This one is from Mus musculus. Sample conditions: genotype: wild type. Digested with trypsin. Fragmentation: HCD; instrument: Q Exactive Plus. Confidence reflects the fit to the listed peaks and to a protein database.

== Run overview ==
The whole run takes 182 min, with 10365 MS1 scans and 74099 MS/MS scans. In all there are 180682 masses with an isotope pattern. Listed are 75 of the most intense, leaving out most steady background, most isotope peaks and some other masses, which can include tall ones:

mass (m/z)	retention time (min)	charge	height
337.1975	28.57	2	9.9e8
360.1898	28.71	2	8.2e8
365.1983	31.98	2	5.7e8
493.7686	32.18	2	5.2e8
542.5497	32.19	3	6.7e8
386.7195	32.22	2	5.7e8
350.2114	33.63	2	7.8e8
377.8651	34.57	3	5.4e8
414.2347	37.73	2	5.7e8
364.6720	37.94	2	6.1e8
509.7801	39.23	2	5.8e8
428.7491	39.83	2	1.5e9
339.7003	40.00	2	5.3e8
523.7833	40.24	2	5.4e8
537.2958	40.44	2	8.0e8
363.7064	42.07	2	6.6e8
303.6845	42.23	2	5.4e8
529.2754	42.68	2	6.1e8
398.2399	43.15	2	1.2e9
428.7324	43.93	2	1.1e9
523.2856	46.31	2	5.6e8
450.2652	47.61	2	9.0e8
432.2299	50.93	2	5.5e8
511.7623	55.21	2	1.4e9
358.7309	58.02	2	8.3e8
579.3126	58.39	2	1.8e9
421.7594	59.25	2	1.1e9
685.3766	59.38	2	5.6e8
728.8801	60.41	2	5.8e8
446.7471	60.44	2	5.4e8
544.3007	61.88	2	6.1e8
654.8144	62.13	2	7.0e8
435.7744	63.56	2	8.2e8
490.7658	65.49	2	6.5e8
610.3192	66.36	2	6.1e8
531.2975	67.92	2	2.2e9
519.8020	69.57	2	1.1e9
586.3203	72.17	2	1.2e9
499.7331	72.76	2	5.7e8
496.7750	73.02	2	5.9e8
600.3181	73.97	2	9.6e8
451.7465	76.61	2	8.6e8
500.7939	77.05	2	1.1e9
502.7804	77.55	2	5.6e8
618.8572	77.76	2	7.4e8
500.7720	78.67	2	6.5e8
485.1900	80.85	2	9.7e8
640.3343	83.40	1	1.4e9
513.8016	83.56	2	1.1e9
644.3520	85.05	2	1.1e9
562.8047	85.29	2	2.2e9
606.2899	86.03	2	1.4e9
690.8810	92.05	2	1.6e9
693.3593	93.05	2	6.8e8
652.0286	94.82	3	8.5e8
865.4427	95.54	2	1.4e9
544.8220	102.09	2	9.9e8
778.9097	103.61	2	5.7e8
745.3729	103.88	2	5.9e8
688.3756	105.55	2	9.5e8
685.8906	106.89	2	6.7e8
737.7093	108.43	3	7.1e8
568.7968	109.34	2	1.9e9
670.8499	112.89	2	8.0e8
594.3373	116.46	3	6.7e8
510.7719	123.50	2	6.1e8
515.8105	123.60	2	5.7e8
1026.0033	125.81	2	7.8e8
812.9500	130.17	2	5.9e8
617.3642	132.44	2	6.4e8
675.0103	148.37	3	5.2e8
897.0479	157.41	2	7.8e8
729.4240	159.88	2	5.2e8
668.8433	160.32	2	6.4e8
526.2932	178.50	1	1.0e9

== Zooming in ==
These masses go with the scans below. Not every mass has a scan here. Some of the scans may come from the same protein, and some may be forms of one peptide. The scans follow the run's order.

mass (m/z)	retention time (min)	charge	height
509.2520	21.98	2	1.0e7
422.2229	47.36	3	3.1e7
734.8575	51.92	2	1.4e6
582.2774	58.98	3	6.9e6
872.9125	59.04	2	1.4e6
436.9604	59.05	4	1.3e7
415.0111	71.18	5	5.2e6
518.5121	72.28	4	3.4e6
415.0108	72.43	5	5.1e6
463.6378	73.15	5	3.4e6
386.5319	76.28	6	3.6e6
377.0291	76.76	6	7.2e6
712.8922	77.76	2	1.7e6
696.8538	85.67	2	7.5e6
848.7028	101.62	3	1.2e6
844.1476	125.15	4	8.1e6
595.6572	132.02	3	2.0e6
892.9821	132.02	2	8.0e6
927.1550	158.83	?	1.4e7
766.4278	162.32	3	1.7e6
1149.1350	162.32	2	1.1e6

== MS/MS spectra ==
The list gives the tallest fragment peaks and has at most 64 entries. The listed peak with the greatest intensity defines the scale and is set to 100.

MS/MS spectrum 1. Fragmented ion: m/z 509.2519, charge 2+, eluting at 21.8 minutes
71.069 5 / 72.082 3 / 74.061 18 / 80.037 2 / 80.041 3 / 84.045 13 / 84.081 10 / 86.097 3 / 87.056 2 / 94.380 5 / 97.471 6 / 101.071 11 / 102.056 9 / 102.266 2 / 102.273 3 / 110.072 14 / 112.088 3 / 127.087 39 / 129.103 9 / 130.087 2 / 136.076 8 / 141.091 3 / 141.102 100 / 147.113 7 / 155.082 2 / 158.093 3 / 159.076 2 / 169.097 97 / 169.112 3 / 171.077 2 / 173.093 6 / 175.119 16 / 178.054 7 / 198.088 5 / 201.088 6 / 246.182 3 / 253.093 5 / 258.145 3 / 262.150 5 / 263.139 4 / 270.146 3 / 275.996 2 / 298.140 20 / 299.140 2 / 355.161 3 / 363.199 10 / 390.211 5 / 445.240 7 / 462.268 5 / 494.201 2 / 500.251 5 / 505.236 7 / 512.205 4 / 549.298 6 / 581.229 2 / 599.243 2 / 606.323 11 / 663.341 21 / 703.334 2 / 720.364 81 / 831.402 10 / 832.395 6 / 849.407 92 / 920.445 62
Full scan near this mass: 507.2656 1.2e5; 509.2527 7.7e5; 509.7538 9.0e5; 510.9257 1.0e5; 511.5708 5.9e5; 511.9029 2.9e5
Peptide call: PAEGGGSVTSR - 0.99
From: Glutamate decarboxylase 2 (Gad2, P48320)
Assignments: V immonium (72.082), T immonium (74.061), E-H2O immonium (84.045), E immonium (102.056), R-NH3 immonium (112.088), a2 (141.102), y1-NH3 (158.093), b2 (169.097), internal AE-CO (173.093), y1 (175.119), internal AE (201.088), y2 (262.150), a3 (270.146), b3 (298.140), b4 (355.161), y3 (363.199), y4-NH3 (445.240), y4 (462.268), p-H2O(2+) (500.251), y5 (549.298), y6 (606.323), y7 (663.341), y8-NH3 (703.334), y8 (720.364), y9-H2O (831.402), y9 (849.407), y10 (920.445)

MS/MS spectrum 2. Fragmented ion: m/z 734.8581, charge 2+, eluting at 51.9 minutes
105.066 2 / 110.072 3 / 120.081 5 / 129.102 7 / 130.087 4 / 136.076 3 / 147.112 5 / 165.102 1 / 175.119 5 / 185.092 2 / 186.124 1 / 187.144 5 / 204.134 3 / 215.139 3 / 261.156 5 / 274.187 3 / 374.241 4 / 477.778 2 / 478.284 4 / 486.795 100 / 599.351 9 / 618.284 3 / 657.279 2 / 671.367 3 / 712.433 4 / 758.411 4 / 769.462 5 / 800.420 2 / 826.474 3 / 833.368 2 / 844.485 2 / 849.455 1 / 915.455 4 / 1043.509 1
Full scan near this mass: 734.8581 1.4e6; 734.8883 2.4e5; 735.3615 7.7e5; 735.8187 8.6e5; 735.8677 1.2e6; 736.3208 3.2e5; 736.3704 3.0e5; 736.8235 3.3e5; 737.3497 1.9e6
Peptide call: no peptide assigned

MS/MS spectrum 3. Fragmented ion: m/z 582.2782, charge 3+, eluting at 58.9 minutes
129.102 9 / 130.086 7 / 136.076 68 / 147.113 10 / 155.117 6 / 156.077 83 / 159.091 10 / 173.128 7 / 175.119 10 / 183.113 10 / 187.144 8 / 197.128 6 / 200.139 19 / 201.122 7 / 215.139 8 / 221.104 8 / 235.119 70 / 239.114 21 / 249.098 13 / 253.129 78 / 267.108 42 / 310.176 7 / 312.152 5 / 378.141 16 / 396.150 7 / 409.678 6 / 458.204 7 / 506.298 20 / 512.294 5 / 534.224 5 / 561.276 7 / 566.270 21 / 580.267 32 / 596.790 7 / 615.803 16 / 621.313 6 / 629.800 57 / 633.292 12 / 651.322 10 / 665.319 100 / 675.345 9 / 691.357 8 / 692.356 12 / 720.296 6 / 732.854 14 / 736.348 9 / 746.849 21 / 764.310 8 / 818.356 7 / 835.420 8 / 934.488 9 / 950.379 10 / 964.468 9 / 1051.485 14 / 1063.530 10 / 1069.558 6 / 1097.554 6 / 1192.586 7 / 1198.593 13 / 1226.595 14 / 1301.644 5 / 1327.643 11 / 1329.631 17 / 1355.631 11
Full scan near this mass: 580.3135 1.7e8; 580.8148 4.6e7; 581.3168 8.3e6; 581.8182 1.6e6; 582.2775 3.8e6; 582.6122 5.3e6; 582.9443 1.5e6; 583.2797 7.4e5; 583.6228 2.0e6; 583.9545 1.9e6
Peptide call: HEEHERPPFVAYPH - 0.99
From: Cytochrome c oxidase subunit 6A1, mitochondrial (Cox6a1, P43024)
Assignments: Y immonium (136.076), y1 (156.077), y2-H2O (235.119), a2 (239.114), b2-H2O (249.098), y2 (253.129), b2 (267.108), b3-H2O (378.141), b3 (396.150), b6(2+) (409.678), b7(2+) (458.204), b9(2+) (580.267), b10(2+) (629.800), b11(2+) (665.319), y11(2+) (675.345), b12(2+) (746.849), b6 (818.356), a11 (1301.644), b11 (1329.631)

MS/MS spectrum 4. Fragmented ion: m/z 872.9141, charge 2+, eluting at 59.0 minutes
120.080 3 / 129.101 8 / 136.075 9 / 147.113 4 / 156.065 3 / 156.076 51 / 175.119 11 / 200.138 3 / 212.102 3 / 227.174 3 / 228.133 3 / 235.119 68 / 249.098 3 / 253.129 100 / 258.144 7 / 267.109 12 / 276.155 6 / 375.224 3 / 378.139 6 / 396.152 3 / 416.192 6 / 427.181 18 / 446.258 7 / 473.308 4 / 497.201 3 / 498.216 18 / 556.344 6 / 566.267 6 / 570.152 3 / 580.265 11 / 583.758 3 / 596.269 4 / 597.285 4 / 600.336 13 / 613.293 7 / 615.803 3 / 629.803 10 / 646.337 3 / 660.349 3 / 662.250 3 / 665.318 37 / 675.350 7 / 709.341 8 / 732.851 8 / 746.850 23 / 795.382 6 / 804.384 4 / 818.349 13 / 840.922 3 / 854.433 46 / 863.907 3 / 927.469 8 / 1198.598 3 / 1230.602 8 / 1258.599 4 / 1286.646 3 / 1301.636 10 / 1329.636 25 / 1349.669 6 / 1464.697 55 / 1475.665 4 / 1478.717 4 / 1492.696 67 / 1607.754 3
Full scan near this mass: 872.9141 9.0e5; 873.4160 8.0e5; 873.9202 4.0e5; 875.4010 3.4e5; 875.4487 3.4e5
Same neutral mass as scan 3, in a different charge state and at about the same time. The peaks in common include scan 3's b9(2+), b10(2+), b11, b11(2+), b12(2+), y1, y2 and y11(2+).
Peptide call: HEEHERPPFVAYPH - 0.99
From: Cytochrome c oxidase subunit 6A1, mitochondrial (Cox6a1, P43024)
Assignments: F immonium (120.080), Y immonium (136.075), y1 (156.076), y2-H2O (235.119), b2-H2O (249.098), y2 (253.129), b2 (267.109), b3-H2O (378.139), b3 (396.152), y3 (416.192), b8-NH3(2+) (498.216), b9(2+) (580.265), b10(2+) (629.803), b5 (662.250), b11(2+) (665.318), y11(2+) (675.350), b12(2+) (746.850), b13(2+) (795.382), y13(2+) (804.384), b6 (818.349), p-H2O(2+) (863.907), y8 (927.469), a10 (1230.602), b10 (1258.599), a11 (1301.636), b11 (1329.636), y11 (1349.669), a12 (1464.697), b12-NH3 (1475.665), y12 (1478.717), b12 (1492.696), y13 (1607.754)

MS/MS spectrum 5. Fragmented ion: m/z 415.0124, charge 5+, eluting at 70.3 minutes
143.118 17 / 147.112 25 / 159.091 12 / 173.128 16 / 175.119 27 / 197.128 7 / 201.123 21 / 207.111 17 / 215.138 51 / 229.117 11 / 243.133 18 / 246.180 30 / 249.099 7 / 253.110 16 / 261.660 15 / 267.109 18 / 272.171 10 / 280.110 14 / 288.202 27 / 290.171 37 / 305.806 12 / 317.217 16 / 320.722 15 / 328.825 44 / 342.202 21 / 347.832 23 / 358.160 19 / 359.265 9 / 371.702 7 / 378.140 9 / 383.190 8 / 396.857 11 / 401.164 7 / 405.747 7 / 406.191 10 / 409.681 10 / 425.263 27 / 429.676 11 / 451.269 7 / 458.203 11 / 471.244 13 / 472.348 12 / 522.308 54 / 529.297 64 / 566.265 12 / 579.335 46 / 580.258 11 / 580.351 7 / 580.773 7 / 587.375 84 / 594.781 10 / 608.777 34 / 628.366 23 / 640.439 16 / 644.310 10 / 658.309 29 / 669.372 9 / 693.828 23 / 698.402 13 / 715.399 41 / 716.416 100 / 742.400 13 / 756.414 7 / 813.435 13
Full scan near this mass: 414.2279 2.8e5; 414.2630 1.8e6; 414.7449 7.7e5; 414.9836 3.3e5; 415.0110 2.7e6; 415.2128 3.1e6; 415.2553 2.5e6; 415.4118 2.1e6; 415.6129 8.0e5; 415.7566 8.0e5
Peptide call: no peptide assigned

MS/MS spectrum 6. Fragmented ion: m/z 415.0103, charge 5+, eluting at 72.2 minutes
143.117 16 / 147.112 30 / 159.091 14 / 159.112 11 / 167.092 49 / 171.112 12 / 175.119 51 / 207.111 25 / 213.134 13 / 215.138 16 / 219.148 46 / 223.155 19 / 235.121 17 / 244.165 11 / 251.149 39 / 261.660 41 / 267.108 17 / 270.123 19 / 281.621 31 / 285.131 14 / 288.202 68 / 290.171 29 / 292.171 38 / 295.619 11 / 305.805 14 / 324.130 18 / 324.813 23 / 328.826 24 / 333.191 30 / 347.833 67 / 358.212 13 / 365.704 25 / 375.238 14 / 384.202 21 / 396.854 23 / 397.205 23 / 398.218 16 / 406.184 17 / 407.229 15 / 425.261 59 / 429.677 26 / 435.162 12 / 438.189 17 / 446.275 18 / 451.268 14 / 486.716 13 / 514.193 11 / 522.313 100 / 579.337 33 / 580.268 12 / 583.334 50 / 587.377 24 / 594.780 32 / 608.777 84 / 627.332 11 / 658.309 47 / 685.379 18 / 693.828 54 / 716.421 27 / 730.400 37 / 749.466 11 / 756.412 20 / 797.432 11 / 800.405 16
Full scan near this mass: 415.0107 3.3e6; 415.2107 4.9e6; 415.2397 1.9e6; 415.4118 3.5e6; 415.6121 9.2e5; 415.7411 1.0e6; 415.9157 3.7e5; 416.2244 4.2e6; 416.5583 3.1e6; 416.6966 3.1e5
Peptide call: unassigned

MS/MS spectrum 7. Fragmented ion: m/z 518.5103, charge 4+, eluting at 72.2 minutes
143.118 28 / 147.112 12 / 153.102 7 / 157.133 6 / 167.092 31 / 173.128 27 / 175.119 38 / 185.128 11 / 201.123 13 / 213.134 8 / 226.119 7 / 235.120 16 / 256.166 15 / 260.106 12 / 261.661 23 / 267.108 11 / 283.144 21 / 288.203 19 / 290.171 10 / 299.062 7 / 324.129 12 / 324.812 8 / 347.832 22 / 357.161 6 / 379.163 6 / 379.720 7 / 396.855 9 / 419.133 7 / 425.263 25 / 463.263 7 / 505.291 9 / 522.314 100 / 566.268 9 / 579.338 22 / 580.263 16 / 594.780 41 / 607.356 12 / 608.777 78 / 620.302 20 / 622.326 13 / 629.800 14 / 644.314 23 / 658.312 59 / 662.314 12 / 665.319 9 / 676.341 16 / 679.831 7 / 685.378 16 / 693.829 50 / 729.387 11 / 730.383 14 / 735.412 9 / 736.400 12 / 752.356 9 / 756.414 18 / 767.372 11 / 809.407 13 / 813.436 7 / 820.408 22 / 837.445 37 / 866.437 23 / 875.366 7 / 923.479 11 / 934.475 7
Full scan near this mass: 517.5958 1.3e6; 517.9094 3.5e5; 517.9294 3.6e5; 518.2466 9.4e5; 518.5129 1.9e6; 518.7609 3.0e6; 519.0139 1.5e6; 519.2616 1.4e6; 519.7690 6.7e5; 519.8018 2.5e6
Peptide call: HEEH[+57.0215]ERPPFVAYPHLR - 0.25; else H[+57.0215]EEHERPPFVAYPHLR - 0.20; else [+57.0215]-HEEHERPPFVAYPHLR - 0.20
The fragments leave the site open.
From: Cytochrome c oxidase subunit 6A1, mitochondrial (Cox6a1, P43024), if the peptide is right
Assignments for the leading candidate: y1 (175.119), y3(2+) (213.134), internal PH (235.120), y4(2+) (261.661), b2 (267.108), y2 (288.203), internal EH[+57.0215] (324.129), b7(3+) (324.812), b8(3+) (357.161), y3 (425.263), y4-NH3 (505.291), y4 (522.314), b9(2+) (608.777), b10(2+) (658.312), y5 (685.378), b11(2+) (693.829), y6 (756.414), b6 (875.366)

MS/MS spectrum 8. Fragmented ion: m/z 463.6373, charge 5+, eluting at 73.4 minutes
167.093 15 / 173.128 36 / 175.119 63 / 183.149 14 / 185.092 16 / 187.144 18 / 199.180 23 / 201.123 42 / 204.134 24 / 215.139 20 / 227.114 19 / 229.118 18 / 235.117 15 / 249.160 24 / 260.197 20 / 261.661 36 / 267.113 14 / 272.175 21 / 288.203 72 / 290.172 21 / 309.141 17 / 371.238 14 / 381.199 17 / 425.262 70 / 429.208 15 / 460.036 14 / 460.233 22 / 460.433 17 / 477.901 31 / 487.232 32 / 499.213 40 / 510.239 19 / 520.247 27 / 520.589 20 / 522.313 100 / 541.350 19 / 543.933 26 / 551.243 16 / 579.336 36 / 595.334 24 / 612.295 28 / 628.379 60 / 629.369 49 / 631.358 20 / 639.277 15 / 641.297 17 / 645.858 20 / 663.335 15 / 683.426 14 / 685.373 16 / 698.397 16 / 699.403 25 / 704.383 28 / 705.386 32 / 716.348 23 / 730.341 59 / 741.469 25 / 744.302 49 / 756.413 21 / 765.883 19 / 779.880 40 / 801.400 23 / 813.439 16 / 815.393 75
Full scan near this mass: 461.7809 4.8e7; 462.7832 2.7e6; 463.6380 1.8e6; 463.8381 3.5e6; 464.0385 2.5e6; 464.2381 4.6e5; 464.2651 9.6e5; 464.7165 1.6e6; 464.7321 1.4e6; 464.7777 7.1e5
Peptide call: unknown

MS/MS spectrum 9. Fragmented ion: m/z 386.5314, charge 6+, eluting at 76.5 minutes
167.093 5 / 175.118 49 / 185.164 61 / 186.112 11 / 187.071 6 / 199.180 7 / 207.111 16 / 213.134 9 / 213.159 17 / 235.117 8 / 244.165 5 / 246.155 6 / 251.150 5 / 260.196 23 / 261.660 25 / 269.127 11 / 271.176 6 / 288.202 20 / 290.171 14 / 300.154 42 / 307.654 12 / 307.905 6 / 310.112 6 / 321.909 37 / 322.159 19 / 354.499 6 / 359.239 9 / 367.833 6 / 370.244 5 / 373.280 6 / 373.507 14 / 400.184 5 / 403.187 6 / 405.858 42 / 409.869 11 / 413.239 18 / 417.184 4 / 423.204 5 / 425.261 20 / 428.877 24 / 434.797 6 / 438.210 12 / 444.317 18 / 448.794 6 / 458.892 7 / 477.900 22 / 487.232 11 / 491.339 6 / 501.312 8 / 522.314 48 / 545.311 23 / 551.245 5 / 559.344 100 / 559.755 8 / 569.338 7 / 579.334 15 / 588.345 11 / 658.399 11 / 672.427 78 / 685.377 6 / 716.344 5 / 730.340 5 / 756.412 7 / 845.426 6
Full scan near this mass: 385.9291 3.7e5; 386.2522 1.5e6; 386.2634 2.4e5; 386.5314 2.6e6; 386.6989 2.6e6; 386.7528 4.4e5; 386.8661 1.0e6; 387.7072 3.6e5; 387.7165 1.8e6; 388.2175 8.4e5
Peptide call: SRH[+57.0215]EEHERPPFVAYPHLR - 0.30; else SRHEEH[+57.0215]ERPPFVAYPHLR - 0.30
The fragments leave the site open.
From: Cytochrome c oxidase subunit 6A1, mitochondrial (Cox6a1, P43024), if the peptide is right
Assignments for the leading candidate: y1 (175.118), y3(2+) (213.134), y4(2+) (261.660), y2-NH3 (271.176), y2 (288.202), b8(3+) (373.507), b9(3+) (405.858), b6(2+) (417.184), y3 (425.261), b10(3+) (438.210), b11(3+) (487.232), y4 (522.314), b8-NH3(2+) (551.245), b8(2+) (559.755), y5 (685.377), b11(2+) (730.340), y6 (756.412)

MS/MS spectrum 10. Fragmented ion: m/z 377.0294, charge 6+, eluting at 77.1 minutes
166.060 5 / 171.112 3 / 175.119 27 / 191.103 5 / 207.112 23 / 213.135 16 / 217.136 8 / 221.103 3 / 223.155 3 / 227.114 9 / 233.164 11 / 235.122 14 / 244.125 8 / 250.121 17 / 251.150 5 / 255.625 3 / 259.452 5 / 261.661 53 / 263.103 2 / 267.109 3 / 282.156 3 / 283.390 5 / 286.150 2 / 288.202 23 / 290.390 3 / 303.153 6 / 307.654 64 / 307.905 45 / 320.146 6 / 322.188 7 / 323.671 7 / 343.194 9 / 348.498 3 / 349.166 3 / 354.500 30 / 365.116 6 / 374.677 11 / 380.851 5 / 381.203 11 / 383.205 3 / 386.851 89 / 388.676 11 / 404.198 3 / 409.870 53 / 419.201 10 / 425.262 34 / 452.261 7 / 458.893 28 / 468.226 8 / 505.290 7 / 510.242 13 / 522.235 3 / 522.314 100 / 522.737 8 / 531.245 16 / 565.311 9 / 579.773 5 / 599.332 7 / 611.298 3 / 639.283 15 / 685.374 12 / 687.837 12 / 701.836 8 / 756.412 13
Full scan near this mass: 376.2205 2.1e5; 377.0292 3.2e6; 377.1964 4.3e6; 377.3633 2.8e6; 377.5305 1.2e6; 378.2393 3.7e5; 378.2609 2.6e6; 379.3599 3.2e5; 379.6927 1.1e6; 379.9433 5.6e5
Peptide call: SRHEEHERPPFVAYPHLR - 0.99
From: Cytochrome c oxidase subunit 6A1, mitochondrial (Cox6a1, P43024)
Assignments: internal VA (171.112), y1 (175.119), b3(2+) (191.103), y3(2+) (213.135), internal HL-CO (223.155), b2-NH3 (227.114), internal HL (251.150), b4(2+) (255.625), b6(3+) (259.452), y4(2+) (261.661), internal HE (267.109), internal ER (286.150), y2 (288.202), b5(2+) (320.146), y5(2+) (343.194), b8(3+) (354.500), b3 (381.203), internal ERP (383.205), b9(3+) (386.851), b6(2+) (388.676), b10(3+) (419.201), y3 (425.262), b11(3+) (468.226), y4-NH3 (505.290), b4 (510.242), y4 (522.314), b8-NH3(2+) (522.737), b8(2+) (531.245), b9(2+) (579.773), b5 (639.283), y5 (685.374), b11(2+) (701.836), y6 (756.412)

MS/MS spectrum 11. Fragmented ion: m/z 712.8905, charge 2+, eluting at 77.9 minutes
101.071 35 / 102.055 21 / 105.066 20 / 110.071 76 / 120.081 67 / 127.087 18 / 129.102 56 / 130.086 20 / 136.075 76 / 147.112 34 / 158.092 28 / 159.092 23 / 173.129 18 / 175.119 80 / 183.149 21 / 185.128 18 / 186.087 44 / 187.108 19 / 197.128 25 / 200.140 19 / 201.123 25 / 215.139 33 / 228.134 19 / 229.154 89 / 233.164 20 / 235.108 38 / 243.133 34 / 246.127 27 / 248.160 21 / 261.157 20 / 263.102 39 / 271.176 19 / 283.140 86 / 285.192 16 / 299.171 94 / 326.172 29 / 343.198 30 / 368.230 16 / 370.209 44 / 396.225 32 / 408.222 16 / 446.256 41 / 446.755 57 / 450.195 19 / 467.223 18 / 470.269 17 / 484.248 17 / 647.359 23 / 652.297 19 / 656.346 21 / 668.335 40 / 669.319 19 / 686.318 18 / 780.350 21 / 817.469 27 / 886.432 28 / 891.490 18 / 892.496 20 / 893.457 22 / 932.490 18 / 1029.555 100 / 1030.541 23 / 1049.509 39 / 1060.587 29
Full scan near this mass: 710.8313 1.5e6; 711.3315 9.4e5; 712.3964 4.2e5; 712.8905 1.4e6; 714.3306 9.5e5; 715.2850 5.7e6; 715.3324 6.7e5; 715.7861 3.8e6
Peptide call: LPGQPN[+0.9840]GLGAASITK - 0.90
From: F-box/LRR-repeat protein 16 (Fbxl16, A2RT62)
Assignments: Q immonium (101.071), y1-H2O (129.102), y1-NH3 (130.086), y1 (147.112), a2 (183.149), y2 (248.160), a4 (368.230), b4 (396.225), y14(2+) (656.346), y9 (817.469), y10 (932.490), y11 (1029.555)

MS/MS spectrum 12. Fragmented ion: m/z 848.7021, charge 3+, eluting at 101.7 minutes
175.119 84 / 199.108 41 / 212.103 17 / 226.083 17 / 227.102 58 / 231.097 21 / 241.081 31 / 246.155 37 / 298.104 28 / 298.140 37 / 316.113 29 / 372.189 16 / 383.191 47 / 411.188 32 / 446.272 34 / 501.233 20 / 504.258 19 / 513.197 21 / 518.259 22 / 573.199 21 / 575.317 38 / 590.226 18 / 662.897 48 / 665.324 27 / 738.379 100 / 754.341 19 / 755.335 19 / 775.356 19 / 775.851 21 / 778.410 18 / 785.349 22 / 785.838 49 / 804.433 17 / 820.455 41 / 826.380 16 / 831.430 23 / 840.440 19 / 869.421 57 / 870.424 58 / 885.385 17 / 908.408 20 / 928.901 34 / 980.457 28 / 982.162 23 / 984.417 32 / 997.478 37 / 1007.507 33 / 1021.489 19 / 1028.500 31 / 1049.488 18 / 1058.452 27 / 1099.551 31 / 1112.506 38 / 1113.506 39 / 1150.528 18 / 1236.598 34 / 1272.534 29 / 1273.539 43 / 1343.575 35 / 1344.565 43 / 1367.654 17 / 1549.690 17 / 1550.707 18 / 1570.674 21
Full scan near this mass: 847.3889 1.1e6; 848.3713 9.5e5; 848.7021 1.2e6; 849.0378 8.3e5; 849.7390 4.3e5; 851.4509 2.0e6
Peptide call: EEGLMQSC[+57.0215]NQMHASYLFQQDK - 0.99
From: Glutamate decarboxylase 2 (Gad2, P48320)
Assignments: a2 (231.097), b2-H2O (241.081), b3-H2O (298.104), b3 (316.113), y3-H2O (372.189), b4-H2O (411.188), y4-NH3 (501.233), y4 (518.259), y5 (665.324), y6 (778.410), y14(2+) (885.385), y15(2+) (928.901), y16-NH3(2+) (984.417), y8 (1028.500), y17(2+) (1058.452), y9 (1099.551), y10 (1236.598), y11 (1367.654)
Apparently also in the isolation window: EGENTQIAEPEAC[+57.0215]DQMYESLAR/3 at m/z 847.70, with y1 (175.119), y2 (246.155), y4 (446.272), y5 (575.317), y6 (738.379), y7 (869.421), y8 (997.478), y9 (1112.506), y10 (1272.534), y11 (1343.575)

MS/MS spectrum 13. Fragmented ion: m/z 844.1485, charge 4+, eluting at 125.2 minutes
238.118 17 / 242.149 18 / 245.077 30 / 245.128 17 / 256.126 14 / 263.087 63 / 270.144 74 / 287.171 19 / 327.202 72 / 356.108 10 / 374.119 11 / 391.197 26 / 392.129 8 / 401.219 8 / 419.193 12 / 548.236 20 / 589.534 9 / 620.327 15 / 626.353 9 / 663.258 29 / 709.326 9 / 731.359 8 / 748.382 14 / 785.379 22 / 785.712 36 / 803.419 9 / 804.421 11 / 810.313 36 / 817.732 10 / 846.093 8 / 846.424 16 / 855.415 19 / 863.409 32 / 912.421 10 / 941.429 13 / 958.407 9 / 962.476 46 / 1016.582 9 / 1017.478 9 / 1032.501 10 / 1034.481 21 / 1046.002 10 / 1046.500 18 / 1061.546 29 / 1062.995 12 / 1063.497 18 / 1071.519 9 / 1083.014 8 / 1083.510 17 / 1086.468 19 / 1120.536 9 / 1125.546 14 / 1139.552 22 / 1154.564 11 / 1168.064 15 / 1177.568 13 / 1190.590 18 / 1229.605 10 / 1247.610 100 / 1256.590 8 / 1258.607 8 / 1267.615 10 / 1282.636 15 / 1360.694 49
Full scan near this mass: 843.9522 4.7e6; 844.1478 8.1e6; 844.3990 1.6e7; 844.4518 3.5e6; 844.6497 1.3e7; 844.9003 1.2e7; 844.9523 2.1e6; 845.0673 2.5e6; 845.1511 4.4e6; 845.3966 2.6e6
Peptide call: no peptide assigned

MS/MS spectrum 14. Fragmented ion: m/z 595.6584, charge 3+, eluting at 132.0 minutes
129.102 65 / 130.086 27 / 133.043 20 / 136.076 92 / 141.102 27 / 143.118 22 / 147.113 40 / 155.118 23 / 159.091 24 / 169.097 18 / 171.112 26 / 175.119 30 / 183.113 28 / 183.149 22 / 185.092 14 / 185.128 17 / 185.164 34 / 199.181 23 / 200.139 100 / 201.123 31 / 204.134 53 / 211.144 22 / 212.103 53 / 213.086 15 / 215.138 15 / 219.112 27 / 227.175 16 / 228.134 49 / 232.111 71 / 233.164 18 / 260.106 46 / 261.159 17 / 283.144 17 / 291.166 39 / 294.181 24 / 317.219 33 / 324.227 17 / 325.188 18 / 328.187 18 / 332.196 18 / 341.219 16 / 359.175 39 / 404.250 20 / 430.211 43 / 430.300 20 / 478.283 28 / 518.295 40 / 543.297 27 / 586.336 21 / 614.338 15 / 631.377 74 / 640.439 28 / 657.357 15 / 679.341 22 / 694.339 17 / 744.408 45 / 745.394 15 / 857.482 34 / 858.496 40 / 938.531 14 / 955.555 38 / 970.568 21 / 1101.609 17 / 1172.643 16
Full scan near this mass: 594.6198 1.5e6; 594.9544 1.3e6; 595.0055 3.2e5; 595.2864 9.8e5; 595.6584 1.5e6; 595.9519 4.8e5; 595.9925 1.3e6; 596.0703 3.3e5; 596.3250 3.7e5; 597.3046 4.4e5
Peptide call: C[+57.0215]VVALATDPNILNLSGK - 0.99
From: Dehydrogenase/reductase SDR family member 1 (Dhrs1, Q99L04)
Assignments: y1-H2O (129.102), y1-NH3 (130.086), a1 (133.043), y1 (147.113), y2 (204.134), a2 (232.111), b2 (260.106), y3 (291.166), internal PNI (325.188), internal NIL (341.219), b3 (359.175), y4 (404.250), b4 (430.211), y9(2+) (478.283), y5 (518.295), b5 (543.297), a6 (586.336), b6 (614.338), y6 (631.377), y8 (858.496), y9-NH3 (938.531), y9 (955.555)

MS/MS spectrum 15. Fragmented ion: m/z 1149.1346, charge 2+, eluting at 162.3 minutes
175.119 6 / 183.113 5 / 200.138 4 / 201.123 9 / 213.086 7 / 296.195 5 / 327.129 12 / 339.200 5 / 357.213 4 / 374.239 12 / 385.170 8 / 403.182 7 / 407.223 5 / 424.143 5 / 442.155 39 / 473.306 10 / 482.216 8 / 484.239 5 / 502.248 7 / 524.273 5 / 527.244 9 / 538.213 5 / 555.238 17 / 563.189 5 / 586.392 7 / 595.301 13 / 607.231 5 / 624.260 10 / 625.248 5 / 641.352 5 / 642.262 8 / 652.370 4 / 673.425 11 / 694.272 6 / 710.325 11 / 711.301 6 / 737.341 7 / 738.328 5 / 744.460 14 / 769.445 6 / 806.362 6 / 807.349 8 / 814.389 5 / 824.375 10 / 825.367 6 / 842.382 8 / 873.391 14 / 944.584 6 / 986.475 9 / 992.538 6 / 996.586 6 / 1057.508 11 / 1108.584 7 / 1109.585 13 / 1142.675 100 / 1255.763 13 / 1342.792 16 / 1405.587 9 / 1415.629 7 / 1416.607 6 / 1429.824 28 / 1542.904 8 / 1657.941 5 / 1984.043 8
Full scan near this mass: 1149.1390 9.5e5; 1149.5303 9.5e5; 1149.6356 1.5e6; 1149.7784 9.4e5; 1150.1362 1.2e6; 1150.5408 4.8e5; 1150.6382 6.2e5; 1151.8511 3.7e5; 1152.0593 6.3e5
Peptide call: LSIPDNDLSSLPTSIASLVNLK - 0.99
From: Leucine-rich repeat-containing protein 7 (Lrrc7, Q80TE7)
Assignments: b2-H2O (183.113), b2 (201.123), internal PD (213.086), b3-H2O (296.195), internal PDN (327.129), y3-NH3 (357.213), y3 (374.239), internal DLSS (403.182), internal PDND (442.155), y4 (473.306), internal PDNDL (555.238), y5 (586.392), y6 (673.425), b7-H2O (737.341), b7-NH3 (738.328), y7 (744.460), y9 (944.584), y19(2+) (992.538), y11 (1142.675), y12 (1255.763), y13 (1342.792), y14 (1429.824), y15 (1542.904), y16 (1657.941), y19 (1984.043)

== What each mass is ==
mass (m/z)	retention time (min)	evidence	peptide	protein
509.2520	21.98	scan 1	PAEGGGSVTSR	Gad2
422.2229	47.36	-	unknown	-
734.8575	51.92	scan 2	unknown	-
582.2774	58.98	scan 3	HEEHERPPFVAYPH	Cox6a1
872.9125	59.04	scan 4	HEEHERPPFVAYPH	Cox6a1
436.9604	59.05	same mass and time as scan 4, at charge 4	HEEHERPPFVAYPH	Cox6a1
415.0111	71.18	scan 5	unknown	-
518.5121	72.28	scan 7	HEEH[+57.0215]ERPPFVAYPHLR (only a guess)	Cox6a1, if the peptide is right
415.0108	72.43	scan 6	unknown	-
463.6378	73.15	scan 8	unknown	-
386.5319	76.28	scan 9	SRH[+57.0215]EEHERPPFVAYPHLR (only a guess)	Cox6a1, if the peptide is right
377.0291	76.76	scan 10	SRHEEHERPPFVAYPHLR	Cox6a1
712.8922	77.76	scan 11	LPGQPN[+0.9840]GLGAASITK	Fbxl16
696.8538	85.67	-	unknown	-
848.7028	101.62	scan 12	EEGLMQSC[+57.0215]NQMHASYLFQQDK	Gad2
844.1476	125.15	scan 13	unknown	-
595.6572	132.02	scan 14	C[+57.0215]VVALATDPNILNLSGK	Dhrs1
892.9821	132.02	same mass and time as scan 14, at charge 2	C[+57.0215]VVALATDPNILNLSGK	Dhrs1
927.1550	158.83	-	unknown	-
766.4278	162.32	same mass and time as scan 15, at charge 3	LSIPDNDLSSLPTSIASLVNLK	Lrrc7
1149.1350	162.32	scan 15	LSIPDNDLSSLPTSIASLVNLK	Lrrc7

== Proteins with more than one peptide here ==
- Scans 1 and 12: 2 peptides of Glutamate decarboxylase 2 (Gad2, P48320). These scans cover residues 55-65 and 411-431 of its 585 residues.
- Scans 3, 4 and 10: 2 peptides of Cytochrome c oxidase subunit 6A1, mitochondrial (Cox6a1, P43024). These scans cover residues 63-80 of its 111 residues. Scans 7 and 9 may belong here too.